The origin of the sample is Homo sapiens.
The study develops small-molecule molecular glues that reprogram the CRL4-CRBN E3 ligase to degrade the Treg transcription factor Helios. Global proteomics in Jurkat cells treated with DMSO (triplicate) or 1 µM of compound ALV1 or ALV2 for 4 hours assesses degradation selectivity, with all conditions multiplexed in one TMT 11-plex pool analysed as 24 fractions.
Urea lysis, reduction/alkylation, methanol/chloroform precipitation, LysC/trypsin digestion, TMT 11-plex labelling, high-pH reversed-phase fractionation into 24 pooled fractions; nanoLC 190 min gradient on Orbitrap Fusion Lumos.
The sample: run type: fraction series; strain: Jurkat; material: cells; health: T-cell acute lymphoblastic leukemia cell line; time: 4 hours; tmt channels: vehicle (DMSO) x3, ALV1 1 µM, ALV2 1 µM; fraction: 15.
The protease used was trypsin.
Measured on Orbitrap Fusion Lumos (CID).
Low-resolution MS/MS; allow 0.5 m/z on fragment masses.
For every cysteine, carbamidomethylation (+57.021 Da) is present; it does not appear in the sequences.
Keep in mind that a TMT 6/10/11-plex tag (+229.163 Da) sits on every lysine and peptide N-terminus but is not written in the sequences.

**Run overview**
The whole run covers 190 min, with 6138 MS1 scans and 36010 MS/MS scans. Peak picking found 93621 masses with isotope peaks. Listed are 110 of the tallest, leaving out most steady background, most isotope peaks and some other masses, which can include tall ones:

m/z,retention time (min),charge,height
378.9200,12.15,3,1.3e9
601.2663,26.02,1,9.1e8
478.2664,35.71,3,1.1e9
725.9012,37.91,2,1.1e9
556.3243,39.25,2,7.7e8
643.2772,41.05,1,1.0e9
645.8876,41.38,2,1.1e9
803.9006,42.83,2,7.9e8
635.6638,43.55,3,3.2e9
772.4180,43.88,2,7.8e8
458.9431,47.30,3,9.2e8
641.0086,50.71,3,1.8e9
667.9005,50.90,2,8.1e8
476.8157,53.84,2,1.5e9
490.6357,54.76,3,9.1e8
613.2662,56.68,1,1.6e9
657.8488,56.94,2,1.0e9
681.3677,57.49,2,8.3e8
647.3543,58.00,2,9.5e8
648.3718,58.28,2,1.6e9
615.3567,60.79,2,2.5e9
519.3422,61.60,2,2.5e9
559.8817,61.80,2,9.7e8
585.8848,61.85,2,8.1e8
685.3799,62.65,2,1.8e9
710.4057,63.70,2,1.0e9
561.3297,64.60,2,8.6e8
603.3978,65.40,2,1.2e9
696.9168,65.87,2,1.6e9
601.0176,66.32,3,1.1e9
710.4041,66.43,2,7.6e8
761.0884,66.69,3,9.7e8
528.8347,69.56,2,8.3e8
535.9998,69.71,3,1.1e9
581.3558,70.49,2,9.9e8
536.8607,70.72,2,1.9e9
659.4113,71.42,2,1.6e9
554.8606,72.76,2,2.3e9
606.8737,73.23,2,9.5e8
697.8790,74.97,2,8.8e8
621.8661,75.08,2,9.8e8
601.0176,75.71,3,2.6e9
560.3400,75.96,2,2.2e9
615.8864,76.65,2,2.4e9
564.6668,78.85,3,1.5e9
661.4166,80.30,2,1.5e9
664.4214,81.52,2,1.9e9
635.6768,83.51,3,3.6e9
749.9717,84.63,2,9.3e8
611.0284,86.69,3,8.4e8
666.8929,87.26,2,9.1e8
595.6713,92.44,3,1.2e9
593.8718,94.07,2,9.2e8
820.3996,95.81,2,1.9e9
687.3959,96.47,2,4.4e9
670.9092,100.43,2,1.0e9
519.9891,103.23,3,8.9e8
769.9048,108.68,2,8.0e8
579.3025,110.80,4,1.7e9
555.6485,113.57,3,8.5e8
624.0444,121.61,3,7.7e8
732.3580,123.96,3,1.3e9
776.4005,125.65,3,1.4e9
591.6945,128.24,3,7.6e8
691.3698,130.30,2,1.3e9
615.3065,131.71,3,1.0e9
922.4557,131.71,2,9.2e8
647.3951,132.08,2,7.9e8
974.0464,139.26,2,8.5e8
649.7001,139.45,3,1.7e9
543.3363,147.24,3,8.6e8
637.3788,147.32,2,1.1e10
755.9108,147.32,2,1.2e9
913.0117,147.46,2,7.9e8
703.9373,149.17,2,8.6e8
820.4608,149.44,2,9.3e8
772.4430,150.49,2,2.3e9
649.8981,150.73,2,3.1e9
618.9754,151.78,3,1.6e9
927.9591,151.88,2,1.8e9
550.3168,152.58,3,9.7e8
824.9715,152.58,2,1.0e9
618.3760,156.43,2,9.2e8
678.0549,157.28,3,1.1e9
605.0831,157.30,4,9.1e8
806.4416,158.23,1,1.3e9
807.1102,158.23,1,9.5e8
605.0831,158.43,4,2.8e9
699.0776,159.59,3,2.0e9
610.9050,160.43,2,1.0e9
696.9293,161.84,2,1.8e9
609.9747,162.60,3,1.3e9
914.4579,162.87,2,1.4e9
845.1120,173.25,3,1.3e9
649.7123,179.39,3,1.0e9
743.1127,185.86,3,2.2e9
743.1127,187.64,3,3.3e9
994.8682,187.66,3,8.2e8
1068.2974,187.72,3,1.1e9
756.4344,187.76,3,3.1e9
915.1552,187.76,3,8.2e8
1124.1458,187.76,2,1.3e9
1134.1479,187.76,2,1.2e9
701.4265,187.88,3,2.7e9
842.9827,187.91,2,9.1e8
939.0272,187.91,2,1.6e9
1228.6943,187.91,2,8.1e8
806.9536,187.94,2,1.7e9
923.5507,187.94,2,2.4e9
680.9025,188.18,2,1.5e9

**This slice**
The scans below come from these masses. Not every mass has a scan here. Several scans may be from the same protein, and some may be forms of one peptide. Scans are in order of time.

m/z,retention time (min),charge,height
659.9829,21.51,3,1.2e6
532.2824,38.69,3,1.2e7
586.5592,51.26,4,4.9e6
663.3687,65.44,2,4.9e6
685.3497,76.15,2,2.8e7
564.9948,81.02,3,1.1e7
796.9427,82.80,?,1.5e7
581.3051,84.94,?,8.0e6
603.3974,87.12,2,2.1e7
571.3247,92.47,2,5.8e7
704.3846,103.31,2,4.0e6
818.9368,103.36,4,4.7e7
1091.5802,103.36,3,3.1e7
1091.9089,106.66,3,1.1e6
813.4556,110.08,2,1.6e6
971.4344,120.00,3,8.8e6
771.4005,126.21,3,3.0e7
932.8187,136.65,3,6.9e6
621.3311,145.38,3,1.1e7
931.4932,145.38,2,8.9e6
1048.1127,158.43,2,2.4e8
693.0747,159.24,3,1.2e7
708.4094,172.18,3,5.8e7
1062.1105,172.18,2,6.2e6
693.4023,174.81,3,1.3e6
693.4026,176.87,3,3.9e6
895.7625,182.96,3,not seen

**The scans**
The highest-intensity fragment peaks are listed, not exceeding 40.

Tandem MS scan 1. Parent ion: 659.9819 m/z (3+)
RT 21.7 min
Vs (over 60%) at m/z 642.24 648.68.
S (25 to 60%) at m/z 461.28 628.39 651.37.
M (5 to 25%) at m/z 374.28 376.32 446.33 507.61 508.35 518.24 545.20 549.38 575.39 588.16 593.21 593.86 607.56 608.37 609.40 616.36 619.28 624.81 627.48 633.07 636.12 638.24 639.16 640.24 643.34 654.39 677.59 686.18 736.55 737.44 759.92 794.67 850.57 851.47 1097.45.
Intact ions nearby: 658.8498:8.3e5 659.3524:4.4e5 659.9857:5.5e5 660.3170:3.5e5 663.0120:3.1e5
Fragment assignments: 374.28 = y3, 461.28 = y4, 608.37 = y5, 736.55 = y7, 850.57 = y9, 686.18 = b15++, 654.39 = parent-H2O+++
Putative peptide: GVGGNN(deam)GGNGNGGGAFSQAR
Confidence in the match: 0.25
Not ruled out: GVGGNNGGN(deam)GNGGGAFSQAR, probability 0.20; GVGGNNGGNGN(deam)GGGAFSQAR, probability 0.10
Protein: Transcription factor Sp1 (SP1, P08047), if the peptide is right

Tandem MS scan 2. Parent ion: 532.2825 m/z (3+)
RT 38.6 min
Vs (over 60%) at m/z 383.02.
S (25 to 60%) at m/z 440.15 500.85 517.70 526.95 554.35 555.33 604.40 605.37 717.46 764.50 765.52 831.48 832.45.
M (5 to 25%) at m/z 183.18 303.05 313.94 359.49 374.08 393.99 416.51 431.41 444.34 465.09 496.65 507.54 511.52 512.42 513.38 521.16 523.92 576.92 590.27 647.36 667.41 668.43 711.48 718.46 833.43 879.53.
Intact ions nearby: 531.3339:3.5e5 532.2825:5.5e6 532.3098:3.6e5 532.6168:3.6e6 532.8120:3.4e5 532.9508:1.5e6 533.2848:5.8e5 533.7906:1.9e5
Fragment assignments: 554.35 = y4, 667.41 = y5, 764.50 = y6, 383.02 = y6++, 496.65 = y8++, 444.34 = b2, 604.40 = b3, 717.46 = b4, 831.48 = b5, 416.51 = b5++, 465.09 = b6++, 440.15 = y7++ or y3
Putative peptide: VDCLNPINHQR
Confidence in the match: 0.99
Protein: 1-phosphatidylinositol 3-phosphate 5-kinase (PIKFYVE, Q9Y2I7)

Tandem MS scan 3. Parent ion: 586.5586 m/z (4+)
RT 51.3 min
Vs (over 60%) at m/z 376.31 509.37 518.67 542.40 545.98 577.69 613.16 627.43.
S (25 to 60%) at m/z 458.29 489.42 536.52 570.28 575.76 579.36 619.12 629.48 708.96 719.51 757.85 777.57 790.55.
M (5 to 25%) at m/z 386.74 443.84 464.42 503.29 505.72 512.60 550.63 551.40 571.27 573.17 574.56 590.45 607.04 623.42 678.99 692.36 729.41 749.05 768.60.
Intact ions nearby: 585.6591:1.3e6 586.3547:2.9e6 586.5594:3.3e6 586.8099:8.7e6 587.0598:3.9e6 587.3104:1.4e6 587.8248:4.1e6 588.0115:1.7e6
Fragment assignments: 376.31 = y1, 489.42 = y2, 590.45 = y3, 719.51 = y4, 790.55 = y5, 464.42 = y6++, 678.99 = y9++, 729.41 = y10++, 757.85 = y11++, 458.29 = b2, 692.36 = b4, 443.84 = b6++, 627.43 = b9++, 708.96 = b10++, 777.57 = b11++, 768.60 = b11-H2O++
Putative peptide: LN(deam)FSHGTHEYHAETIK
Confidence in the match: 0.95
Protein: Pyruvate kinase PKM (PKM, P14618)

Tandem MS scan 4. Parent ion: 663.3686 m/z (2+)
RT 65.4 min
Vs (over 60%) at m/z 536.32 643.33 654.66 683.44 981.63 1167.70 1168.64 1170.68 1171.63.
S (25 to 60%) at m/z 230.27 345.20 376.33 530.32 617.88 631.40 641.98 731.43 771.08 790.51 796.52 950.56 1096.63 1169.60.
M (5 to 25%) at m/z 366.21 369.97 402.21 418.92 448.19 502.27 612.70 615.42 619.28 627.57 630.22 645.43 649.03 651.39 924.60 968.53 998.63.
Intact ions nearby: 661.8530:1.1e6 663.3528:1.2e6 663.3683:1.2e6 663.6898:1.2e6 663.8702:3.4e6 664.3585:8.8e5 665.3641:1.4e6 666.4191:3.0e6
Fragment assignments: 376.33 = y1, 536.32 = y2, 683.44 = y3, 796.52 = y4, 924.60 = y5, 981.63 = y6, 345.20 = b1, 402.21 = b2, 530.32 = b3, 643.33 = b4, 790.51 = b5, 950.56 = b6, 502.27 = a3, 615.42 = a4, 654.66 = parent-H2O++
Putative peptide: DGQLFCK
Confidence in the match: 0.99
Protein: LIM domain kinase 1 (LIMK1, P53667)

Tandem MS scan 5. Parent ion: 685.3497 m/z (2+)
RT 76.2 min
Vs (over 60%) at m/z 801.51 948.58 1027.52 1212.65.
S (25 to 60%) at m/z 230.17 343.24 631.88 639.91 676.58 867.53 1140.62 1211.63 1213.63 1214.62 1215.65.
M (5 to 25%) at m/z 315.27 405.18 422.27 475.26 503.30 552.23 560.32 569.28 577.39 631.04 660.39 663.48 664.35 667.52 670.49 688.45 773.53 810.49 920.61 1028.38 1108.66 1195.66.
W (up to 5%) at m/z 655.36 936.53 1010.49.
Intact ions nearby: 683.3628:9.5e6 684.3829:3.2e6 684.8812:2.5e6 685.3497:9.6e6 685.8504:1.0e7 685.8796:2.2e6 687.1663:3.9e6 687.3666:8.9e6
Fragment assignments: 422.27 = y3, 569.28 = y4, 810.49 = y6, 867.53 = y7, 1027.52 = y8, 343.24 = b1, 503.30 = b2, 560.32 = b3, 688.45 = b4, 801.51 = b5, 948.58 = b6, 1108.66 = b7, 1195.66 = b8, 405.18 = y3-NH3, 552.23 = y4-NH3, 664.35 = y5-H2O, 1010.49 = y8-NH3, 670.49 = b4-H2O, 315.27 = a1, 475.26 = a2, 660.39 = a4, 773.53 = a5, 920.61 = a6, 676.58 = parent-H2O++, 1028.38 = y8 M+1
Putative peptide: LCGQIFCSR
Confidence in the match: 0.99
Protein: 1-phosphatidylinositol 3-phosphate 5-kinase (PIKFYVE, Q9Y2I7)

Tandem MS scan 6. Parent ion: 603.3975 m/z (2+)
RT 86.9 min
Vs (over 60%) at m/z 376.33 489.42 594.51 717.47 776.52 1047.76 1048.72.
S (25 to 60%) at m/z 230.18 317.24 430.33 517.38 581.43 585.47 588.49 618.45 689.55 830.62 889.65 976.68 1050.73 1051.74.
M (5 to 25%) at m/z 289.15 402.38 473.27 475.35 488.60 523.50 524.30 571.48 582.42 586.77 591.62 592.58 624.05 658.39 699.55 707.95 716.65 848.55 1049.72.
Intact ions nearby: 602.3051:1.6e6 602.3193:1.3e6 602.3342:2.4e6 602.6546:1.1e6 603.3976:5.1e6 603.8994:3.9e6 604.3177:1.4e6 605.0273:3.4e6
Fragment assignments: 376.33 = y1, 588.49 = y3, 689.55 = y4, 776.52 = y5, 889.65 = y6, 317.24 = b1, 430.33 = b2, 517.38 = b3, 618.45 = b4, 717.47 = b5, 830.62 = b6, 571.48 = y3-NH3, 699.55 = b5-H2O, 289.15 = a1, 402.38 = a2, 489.42 = y2 or a3, 594.51 = parent-H2O++
Putative peptide: SLSTVLK
Confidence in the match: 0.99
Protein: 1-phosphatidylinositol 3-phosphate 5-kinase (PIKFYVE, Q9Y2I7)

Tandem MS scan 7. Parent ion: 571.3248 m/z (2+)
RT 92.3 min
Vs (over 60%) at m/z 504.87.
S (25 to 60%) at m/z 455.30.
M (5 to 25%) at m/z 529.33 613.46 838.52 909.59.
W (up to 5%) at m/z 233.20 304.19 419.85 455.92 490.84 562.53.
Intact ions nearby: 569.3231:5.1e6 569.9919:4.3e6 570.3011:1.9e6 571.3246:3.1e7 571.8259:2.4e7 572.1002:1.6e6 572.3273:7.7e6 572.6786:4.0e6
Fragment assignments: 233.20 = y2, 304.19 = y3, 529.33 = y6, 613.46 = b4, 909.59 = b8, 562.53 = parent-H2O++
Putative peptide: GVNLPGAAVD
Confidence in the match: 0.90
Protein: Pyruvate kinase PKM (PKM, P14618)

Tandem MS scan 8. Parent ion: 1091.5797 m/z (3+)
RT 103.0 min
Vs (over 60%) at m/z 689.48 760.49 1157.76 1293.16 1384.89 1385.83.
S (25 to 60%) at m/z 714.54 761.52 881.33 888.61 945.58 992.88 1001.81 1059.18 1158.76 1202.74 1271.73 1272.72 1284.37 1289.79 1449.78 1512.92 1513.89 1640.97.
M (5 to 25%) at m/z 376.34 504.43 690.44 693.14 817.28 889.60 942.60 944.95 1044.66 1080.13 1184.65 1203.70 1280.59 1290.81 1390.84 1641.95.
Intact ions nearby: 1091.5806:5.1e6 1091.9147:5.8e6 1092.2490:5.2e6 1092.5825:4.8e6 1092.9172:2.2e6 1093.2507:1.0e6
Fragment assignments: 376.34 = y1, 504.43 = y2, 689.48 = y4, 760.49 = y5, 888.61 = y6, 1202.74 = y10, 1289.79 = y11, 1390.84 = y12, 817.28 = y14++, 881.33 = y15++, 944.95 = y16++, 1280.59 = y23++, 714.54 = b5, 1044.66 = b9, 1157.76 = b10, 1271.73 = b11, 1384.89 = b12, 693.14 = b12++, 1512.92 = b13, 1640.97 = b14, 992.88 = b17++, 1293.16 = b24++, 1001.81 = y17++ or y7, 690.44 = y4 M+1, 761.52 = y5 M+1, 889.60 = y6 M+1, 1158.76 = b10 M+1, 1203.70 = y10 M+1, 1290.81 = y11 M+1, 1385.83 = b12 M+1, 1513.89 = b13 M+1, 1641.95 = b14 M+1
Putative peptide: VSGLQGSDALNIQQNQTSGGSLQAGQQK
Confidence in the match: 0.99
Protein: Transcription factor Sp1 (SP1, P08047)

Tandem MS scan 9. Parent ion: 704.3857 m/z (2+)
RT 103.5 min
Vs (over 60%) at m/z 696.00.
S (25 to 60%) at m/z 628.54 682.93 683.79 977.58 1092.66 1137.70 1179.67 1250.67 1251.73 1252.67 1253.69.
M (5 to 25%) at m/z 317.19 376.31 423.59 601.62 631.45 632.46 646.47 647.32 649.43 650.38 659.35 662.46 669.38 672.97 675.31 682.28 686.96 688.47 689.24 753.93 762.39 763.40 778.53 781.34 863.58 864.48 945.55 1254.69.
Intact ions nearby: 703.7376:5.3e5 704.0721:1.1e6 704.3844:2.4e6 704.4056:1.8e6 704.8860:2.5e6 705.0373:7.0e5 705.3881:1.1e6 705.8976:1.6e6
Fragment assignments: 646.47 = y5, 317.19 = b1, 649.43 = b4, 762.39 = b5, 863.58 = b6, 631.45 = b4-H2O
Putative peptide: SFGQLTLCPR
Confidence in the match: 0.90
Protein: Insulin-like growth factor-binding protein 3 receptor (TMEM219, Q86XT9)

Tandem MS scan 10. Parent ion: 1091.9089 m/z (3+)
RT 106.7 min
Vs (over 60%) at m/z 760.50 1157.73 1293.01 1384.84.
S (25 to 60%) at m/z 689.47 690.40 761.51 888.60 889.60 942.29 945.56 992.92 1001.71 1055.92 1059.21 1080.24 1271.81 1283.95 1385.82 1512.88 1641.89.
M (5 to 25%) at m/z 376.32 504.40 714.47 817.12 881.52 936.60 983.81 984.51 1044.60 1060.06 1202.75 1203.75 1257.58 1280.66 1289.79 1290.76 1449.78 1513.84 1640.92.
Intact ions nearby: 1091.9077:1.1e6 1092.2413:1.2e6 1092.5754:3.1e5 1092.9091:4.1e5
Fragment assignments: 376.32 = y1, 504.40 = y2, 689.47 = y4, 760.50 = y5, 888.60 = y6, 1001.71 = y7, 1202.75 = y10, 1289.79 = y11, 881.52 = y15++, 945.56 = y16++, 1059.21 = y18++, 1280.66 = y23++, 714.47 = b5, 1044.60 = b9, 1157.73 = b10, 1384.84 = b12, 1512.88 = b13, 1640.92 = b14, 992.92 = b17++, 1257.58 = b23++, 1293.01 = b24++, 1449.78 = b27++, 936.60 = y16-H2O++, 761.51 = y5 M+1, 1203.75 = y10 M+1, 1290.76 = y11 M+1, 1513.84 = b13 M+1
Putative peptide: VSGLQGSDALNIQQN(deam)QTSGGSLQAGQQK
Confidence in the match: 0.40
Not ruled out: VSGLQGSDALNIQQ(deam)NQTSGGSLQAGQQK, probability 0.20; VSGLQGSDALNIQQNQ(deam)TSGGSLQAGQQK, probability 0.15; VSGLQGSDALNIQ(deam)QNQTSGGSLQAGQQK, probability 0.15
Same sequence; the site is what is uncertain.
Protein: Transcription factor Sp1 (SP1, P08047)

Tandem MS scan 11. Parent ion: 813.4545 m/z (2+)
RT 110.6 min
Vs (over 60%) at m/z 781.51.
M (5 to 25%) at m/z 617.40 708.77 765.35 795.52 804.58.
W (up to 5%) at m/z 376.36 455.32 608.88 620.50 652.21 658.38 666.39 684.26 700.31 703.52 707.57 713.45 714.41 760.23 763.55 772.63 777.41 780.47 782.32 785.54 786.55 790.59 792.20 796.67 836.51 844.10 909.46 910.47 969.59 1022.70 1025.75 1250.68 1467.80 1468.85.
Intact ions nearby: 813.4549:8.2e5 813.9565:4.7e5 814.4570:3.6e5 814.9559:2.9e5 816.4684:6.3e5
Fragment assignments: 376.36 = y1, 620.50 = y3, 707.57 = y4, 836.51 = y5, 790.59 = b5, 1250.68 = b9, 772.63 = b5-H2O, 804.58 = parent-H2O++
Putative peptide: ATQM(ox)LESMIK
Confidence in the match: 0.55
Protein: Pyruvate kinase PKM (PKM, P14618), if the peptide is right

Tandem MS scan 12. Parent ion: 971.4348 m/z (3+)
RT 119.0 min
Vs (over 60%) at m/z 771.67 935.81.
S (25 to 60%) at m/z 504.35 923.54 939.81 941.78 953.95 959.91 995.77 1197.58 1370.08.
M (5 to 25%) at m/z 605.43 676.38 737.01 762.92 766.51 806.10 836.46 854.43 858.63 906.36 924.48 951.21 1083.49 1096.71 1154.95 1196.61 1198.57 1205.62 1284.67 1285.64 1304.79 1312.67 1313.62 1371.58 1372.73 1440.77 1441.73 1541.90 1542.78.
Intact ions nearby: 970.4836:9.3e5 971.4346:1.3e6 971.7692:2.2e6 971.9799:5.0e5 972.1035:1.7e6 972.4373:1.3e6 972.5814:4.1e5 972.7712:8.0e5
Fragment assignments: 504.35 = y4, 605.43 = y5, 676.38 = y6, 836.46 = y7, 923.54 = y8, 1083.49 = y9, 1197.58 = y10, 1371.58 = y12, 737.01 = y13++, 766.51 = b4, 1096.71 = b7, 1312.67 = b9, 1440.77 = b10, 1541.90 = b11, 771.67 = b11++, 995.77 = b15++, 1154.95 = b18++, 1370.08 = b22++, 806.10 = b12-H2O++, 858.63 = b13++ or y15++, 1284.67 = y11 or a9, 924.48 = y8 M+1, 1198.57 = y10 M+1, 1372.73 = y12 M+1, 1542.78 = b11 M+1
Putative peptide: ELFFSDQTDQTSSNCSCATSELR
Confidence in the match: 0.99
Protein: PAS domain-containing serine/threonine-protein kinase (PASK, Q96RG2)

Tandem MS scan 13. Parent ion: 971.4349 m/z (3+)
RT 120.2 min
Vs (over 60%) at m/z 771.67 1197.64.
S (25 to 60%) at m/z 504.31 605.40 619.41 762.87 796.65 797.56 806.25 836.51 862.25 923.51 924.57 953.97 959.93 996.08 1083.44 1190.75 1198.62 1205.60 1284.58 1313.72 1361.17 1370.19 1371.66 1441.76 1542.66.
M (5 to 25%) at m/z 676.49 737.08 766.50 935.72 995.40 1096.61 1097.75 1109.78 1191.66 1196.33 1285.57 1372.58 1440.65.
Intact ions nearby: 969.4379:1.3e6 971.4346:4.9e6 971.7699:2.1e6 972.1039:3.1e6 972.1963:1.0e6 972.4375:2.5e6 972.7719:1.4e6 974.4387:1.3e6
The same precursor as scan 12. The peaks in common include scan 12's y4, y5, y6, y7, y8, y9, y12 and y13++.
Fragment assignments: 504.31 = y4, 605.40 = y5, 676.49 = y6, 836.51 = y7, 923.51 = y8, 1083.44 = y9, 1284.58 = y11, 1371.66 = y12, 737.08 = y13++, 619.41 = b3, 766.50 = b4, 1096.61 = b7, 1440.65 = b10, 771.67 = b11++, 995.40 = b15++, 1196.33 = b19-H2O++, 1197.64 = b8 or y10, 924.57 = y8 M+1, 1097.75 = b7 M+1, 1285.57 = y11 M+1, 1372.58 = y12 M+1
Putative peptide: ELFFSDQTDQTSSNCSCATSELR
Confidence in the match: 0.99
Protein: PAS domain-containing serine/threonine-protein kinase (PASK, Q96RG2)

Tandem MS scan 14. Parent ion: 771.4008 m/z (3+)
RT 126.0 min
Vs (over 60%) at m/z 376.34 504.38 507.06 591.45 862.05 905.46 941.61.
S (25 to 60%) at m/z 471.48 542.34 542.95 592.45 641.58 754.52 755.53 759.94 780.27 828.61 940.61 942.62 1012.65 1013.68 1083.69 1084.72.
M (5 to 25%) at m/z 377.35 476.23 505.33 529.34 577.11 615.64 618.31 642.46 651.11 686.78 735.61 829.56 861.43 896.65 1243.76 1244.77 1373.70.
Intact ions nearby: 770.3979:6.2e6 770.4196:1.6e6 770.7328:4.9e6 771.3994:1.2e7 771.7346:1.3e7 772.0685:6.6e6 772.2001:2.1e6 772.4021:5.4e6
Fragment assignments: 376.34 = y1, 504.38 = y2, 591.45 = y3, 754.52 = y4, 940.61 = y6, 615.64 = y8++, 651.11 = y9++, 529.34 = b3, 828.61 = b6, 941.61 = b7, 1012.65 = b8, 507.06 = b8++, 1083.69 = b9, 542.34 = b9++, 1243.76 = b10, 780.27 = b13++, 861.43 = b14++, 686.78 = b11++ or y10++, 377.35 = y1 M+1, 505.33 = y2 M+1, 592.45 = y3 M+1, 755.53 = y4 M+1, 829.56 = b6 M+1, 942.62 = b7 M+1
Putative peptide: AVELEGLAACEGEYSQK
Confidence in the match: 0.99
Protein: PAS domain-containing serine/threonine-protein kinase (PASK, Q96RG2)

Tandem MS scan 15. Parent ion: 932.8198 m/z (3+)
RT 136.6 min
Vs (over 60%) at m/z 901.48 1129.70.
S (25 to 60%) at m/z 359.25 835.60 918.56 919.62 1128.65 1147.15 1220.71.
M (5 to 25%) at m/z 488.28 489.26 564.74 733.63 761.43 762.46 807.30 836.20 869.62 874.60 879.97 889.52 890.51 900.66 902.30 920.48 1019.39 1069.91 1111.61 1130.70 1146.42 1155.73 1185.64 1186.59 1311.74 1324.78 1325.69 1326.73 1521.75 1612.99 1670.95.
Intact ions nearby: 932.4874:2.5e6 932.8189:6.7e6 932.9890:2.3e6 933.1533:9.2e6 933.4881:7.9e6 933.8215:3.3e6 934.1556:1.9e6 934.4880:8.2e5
Fragment assignments: 359.25 = y3, 488.28 = y4, 761.43 = y7, 889.52 = y8, 1185.64 = y12, 918.56 = b6, 1324.78 = b10, 1311.74 = b24++, 901.48 = b6-NH3, 874.60 = b15-H2O++, 1146.42 = b21-H2O++, 564.74 = y11++ or b8++, 1111.61 = b8-NH3 or y11-NH3, 1128.65 = y11 or b8, 902.30 = b6-NH3 M+1, 1325.69 = b10 M+1
Putative peptide: CLSQSLPLPVSAEGPAAQTTAEPSR
Confidence in the match: 0.90
Protein: PAS domain-containing serine/threonine-protein kinase (PASK, Q96RG2)

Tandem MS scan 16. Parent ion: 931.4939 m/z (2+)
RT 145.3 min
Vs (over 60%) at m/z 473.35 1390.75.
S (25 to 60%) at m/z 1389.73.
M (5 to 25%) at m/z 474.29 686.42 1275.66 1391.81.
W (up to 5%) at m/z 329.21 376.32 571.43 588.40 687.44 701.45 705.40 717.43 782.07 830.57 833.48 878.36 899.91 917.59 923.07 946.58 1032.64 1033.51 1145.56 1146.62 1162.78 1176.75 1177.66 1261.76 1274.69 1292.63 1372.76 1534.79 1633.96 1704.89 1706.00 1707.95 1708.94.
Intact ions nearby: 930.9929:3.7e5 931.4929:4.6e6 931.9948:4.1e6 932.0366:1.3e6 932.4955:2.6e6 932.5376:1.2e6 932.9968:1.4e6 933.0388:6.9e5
Fragment assignments: 376.32 = y1, 473.35 = y2, 588.40 = y3, 717.43 = y4, 830.57 = y5, 1176.75 = y7, 329.21 = b1, 571.43 = b3, 686.42 = b4, 1032.64 = b6, 1145.56 = b7, 1389.73 = b9, 474.29 = y2 M+1
Putative peptide: VLEDCWIEDPK
Confidence in the match: 0.99
Protein: PAS domain-containing serine/threonine-protein kinase (PASK, Q96RG2)

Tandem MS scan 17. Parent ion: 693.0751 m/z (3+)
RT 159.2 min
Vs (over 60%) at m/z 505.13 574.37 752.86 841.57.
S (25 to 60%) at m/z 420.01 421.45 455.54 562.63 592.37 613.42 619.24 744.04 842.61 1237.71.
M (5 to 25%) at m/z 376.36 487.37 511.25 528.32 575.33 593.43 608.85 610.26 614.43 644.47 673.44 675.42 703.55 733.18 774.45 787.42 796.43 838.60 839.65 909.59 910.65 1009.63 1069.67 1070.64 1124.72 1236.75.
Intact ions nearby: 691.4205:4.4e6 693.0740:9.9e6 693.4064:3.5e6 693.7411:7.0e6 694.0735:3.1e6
Fragment assignments: 376.36 = y1, 574.37 = y3, 673.44 = y4, 841.57 = y6, 421.45 = y6++, 1069.67 = y8, 733.18 = y13++, 613.42 = b4, 838.60 = b7, 420.01 = b7++, 909.59 = b8, 455.54 = b8++, 505.13 = b9++, 562.63 = b10++, 1236.75 = b11, 619.24 = b11++, 752.86 = b14++, 787.42 = b15++, 487.37 = y2-H2O, 675.42 = y12-H2O++, 575.33 = y3 M+1, 614.43 = b4 M+1, 839.65 = b7 M+1
Putative peptide: GVNLPGAAVDLPAVS(-h2o)EK
Confidence in the match: 0.65
Not ruled out: GVNLPGAAVDLPAVSE(-h2o)K, probability 0.20
Same sequence; the site is what is uncertain.
Protein: Pyruvate kinase PKM (PKM, P14618)

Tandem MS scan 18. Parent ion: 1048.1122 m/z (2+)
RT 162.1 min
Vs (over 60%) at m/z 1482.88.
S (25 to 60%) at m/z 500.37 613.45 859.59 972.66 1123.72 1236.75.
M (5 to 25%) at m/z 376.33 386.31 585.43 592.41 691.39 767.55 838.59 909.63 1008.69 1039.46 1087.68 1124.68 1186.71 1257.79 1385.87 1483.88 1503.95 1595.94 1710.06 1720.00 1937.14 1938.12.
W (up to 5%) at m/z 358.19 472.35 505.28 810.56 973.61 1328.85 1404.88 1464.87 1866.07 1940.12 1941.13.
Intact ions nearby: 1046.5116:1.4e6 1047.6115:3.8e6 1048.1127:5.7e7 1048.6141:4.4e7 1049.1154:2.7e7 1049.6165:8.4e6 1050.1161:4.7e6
Compared with scan 7, this peptide measures about 953.57 Da heavier. The peaks in common include that scan's b4 and b8. Shifted by that mass: scan 7's y2 to 1186.71 (y9 here), y3 to 1257.79 (y10 here), y6 to 1482.88 (y13 here).
Fragment assignments: 376.33 = y1, 505.28 = y2, 592.41 = y3, 691.39 = y4, 859.59 = y6, 972.66 = y7, 1087.68 = y8, 1186.71 = y9, 1257.79 = y10, 1328.85 = y11, 1385.87 = y12, 1482.88 = y13, 1595.94 = y14, 1710.06 = y15, 386.31 = b2, 500.37 = b3, 613.45 = b4, 767.55 = b6, 838.59 = b7, 909.63 = b8, 1008.69 = b9, 1123.72 = b10, 1236.75 = b11, 1404.88 = b13, 1503.95 = b14, 1720.00 = b16, 1464.87 = y13-H2O, 472.35 = a3, 585.43 = a4, 810.56 = a7, 973.61 = y7 M+1, 1124.68 = b10 M+1, 1483.88 = y13 M+1
Putative peptide: GVNLPGAAVDLPAVSEK
Confidence in the match: 0.99
Protein: Pyruvate kinase PKM (PKM, P14618)

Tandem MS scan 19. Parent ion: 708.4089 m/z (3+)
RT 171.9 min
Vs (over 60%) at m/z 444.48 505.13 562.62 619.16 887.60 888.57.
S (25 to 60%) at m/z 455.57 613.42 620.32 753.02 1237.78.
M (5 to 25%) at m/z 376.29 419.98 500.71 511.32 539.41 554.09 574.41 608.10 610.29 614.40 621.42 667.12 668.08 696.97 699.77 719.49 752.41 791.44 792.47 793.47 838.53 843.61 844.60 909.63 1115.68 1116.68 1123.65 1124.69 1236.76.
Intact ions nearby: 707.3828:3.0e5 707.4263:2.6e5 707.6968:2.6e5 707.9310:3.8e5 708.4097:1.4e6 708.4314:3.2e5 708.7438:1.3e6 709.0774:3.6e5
Relative to scan 18, this peptide measures about 28.00 Da heavier. The peaks in common include that scan's b4, b7, b8, b10, b11 and y1. Moved by the same mass: that scan's y3 to 620.32, y4 to 719.49, y6 to 887.60, y8 to 1115.68.
Fragment assignments: 376.29 = y1, 620.32 = y3, 719.49 = y4, 887.60 = y6, 444.48 = y6++, 1115.68 = y8, 608.10 = y9++, 613.42 = b4, 838.53 = b7, 909.63 = b8, 455.57 = b8++, 505.13 = b9++, 1123.65 = b10, 562.62 = b10++, 1236.76 = b11, 619.16 = b11++, 752.41 = b14++, 614.40 = b4 M+1, 621.42 = y3 M+1
Putative peptide: GVNLPGAAVDLPAVS(fo)EK
Confidence in the match: 0.90
Protein: Pyruvate kinase PKM (PKM, P14618)

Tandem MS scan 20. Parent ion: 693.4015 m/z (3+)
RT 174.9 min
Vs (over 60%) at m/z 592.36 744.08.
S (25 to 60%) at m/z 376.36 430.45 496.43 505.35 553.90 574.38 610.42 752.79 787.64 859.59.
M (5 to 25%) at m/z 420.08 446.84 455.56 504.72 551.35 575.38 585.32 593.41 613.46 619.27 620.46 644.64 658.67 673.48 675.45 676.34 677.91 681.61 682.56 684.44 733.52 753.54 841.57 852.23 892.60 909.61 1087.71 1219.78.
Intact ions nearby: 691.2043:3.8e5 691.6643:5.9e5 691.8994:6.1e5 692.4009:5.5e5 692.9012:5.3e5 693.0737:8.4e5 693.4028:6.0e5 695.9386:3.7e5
Fragment assignments: none made
Putative peptide: unassigned

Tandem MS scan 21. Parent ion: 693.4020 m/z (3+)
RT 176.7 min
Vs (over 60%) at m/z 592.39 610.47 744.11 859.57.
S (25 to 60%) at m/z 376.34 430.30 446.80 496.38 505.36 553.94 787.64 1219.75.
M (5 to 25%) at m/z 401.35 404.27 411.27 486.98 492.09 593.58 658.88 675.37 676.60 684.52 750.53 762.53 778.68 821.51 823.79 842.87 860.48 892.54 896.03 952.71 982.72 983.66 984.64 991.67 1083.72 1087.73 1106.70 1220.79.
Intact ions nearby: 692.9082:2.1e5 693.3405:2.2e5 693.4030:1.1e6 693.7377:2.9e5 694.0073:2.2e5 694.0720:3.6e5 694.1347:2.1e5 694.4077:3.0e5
Compared with scan 18, this peptide measures about 17.03 Da lighter. Recurring here: that scan's y1, y2, y3, y6 and y8. Shifted by that mass: scan 18's b6 to 750.53, b7 to 821.51, b8 to 892.54, b9 to 991.67, b10 to 1106.70.
Fragment assignments: 376.34 = y1, 505.36 = y2, 592.39 = y3, 762.53 = y5, 859.57 = y6, 430.30 = y6++, 486.98 = y7++, 1087.73 = y8, 750.53 = b6, 821.51 = b7, 411.27 = b7++, 892.54 = b8, 446.80 = b8++, 991.67 = b9, 496.38 = b9++, 1106.70 = b10, 553.94 = b10++, 1219.75 = b11, 610.47 = b11++, 658.88 = b12++, 744.11 = b14++, 787.64 = b15++, 684.52 = y12-H2O++, 675.37 = b5-H2O, 778.68 = b15-H2O++, 842.87 = b16-H2O++, 593.58 = y3 M+1, 860.48 = y6 M+1, 1220.79 = b11 M+1
Putative peptide: GVN(-nh3)LPGAAVDLPAVSEK
Confidence in the match: 0.65
Protein: Pyruvate kinase PKM (PKM, P14618), if the peptide is right

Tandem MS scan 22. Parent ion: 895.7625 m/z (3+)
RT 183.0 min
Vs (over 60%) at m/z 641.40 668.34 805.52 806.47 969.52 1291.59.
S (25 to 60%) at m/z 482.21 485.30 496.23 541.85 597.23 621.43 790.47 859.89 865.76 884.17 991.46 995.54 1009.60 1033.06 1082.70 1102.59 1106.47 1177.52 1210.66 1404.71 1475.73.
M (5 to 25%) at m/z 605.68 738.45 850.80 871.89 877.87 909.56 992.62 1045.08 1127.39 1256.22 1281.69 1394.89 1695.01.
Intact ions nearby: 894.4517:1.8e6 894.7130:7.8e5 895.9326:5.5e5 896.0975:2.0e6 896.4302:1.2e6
Fragment assignments: 482.21 = y3, 597.23 = y4, 668.34 = y5, 805.52 = y6, 991.46 = y7, 496.23 = y7++, 1106.47 = y8, 1177.52 = y9, 1291.59 = y10, 1404.71 = y11, 1475.73 = y12, 738.45 = y12++, 1033.06 = y17++, 621.43 = b3, 806.47 = b5, 969.52 = b6, 1082.70 = b7, 1210.66 = b8, 1281.69 = b9, 1394.89 = b10, 790.47 = b12++, 1695.01 = b13, 1009.60 = b15++, 1045.08 = b16++, 1102.59 = b17++, 1256.22 = b19++, 995.54 = y16-H2O++, 992.62 = y7 M+1
Putative peptide: IYDGQYLQALNADWHADCFR
Confidence in the match: 0.99
Protein: LIM domain kinase 1 (LIMK1, P53667)

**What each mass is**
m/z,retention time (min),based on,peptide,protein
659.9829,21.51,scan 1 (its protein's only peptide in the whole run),GVGGNN(deam)GGNGNGGGAFSQAR (only a guess),"SP1, if the peptide is right (rests on one peptide)"
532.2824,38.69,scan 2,VDCLNPINHQR,PIKFYVE
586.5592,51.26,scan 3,LN(deam)FSHGTHEYHAETIK,PKM
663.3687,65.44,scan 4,DGQLFCK,LIMK1
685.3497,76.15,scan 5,LCGQIFCSR,PIKFYVE
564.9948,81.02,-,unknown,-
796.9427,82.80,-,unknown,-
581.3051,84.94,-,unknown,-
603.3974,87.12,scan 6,SLSTVLK,PIKFYVE
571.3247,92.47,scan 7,GVNLPGAAVD,PKM
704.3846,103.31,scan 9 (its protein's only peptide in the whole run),SFGQLTLCPR,TMEM219 (rests on one peptide)
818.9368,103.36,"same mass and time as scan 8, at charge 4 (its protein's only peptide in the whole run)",VSGLQGSDALNIQQNQTSGGSLQAGQQK,SP1 (rests on one peptide)
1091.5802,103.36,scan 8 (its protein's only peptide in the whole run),VSGLQGSDALNIQQNQTSGGSLQAGQQK,SP1 (rests on one peptide)
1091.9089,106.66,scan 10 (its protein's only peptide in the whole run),VSGLQGSDALNIQQN(deam)QTSGGSLQAGQQK (site uncertain),SP1 (rests on one peptide)
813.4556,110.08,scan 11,ATQM(ox)LESMIK (uncertain),"PKM, if the peptide is right"
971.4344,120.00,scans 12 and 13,ELFFSDQTDQTSSNCSCATSELR,PASK
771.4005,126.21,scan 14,AVELEGLAACEGEYSQK,PASK
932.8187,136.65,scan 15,CLSQSLPLPVSAEGPAAQTTAEPSR,PASK
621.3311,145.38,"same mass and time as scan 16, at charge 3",VLEDCWIEDPK,PASK
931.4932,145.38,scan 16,VLEDCWIEDPK,PASK
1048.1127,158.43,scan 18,GVNLPGAAVDLPAVSEK,PKM
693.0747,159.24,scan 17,GVNLPGAAVDLPAVS(-h2o)EK (site uncertain),PKM
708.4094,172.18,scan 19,GVNLPGAAVDLPAVS(fo)EK,PKM
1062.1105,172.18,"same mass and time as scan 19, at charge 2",GVNLPGAAVDLPAVS(fo)EK,PKM
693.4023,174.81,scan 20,unknown,-
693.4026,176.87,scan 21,GVN(-nh3)LPGAAVDLPAVSEK (uncertain),"PKM, if the peptide is right"
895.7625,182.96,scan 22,IYDGQYLQALNADWHADCFR,LIMK1

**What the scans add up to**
- Scans 2, 5 and 6: 3 peptides of 1-phosphatidylinositol 3-phosphate 5-kinase (PIKFYVE, Q9Y2I7). These scans cover residues 130-136, 182-190 and 1207-1217 of its 2098 residues.
- Scans 3, 7, 17, 18 and 19: 3 peptides of Pyruvate kinase PKM (PKM, P14618). These scans cover residues 74-89 and 208-224 of its 531 residues. Scans 11 and 21 may belong here too.
- Scans 4 and 22: 2 peptides of LIM domain kinase 1 (LIMK1, P53667). These scans cover residues 32-51 and 67-73 of its 647 residues.
- Scans 12, 13, 14, 15 and 16: 4 peptides of PAS domain-containing serine/threonine-protein kinase (PASK, Q96RG2). These scans cover residues 15-39, 745-767, 982-998 and 1035-1045 of its 1323 residues.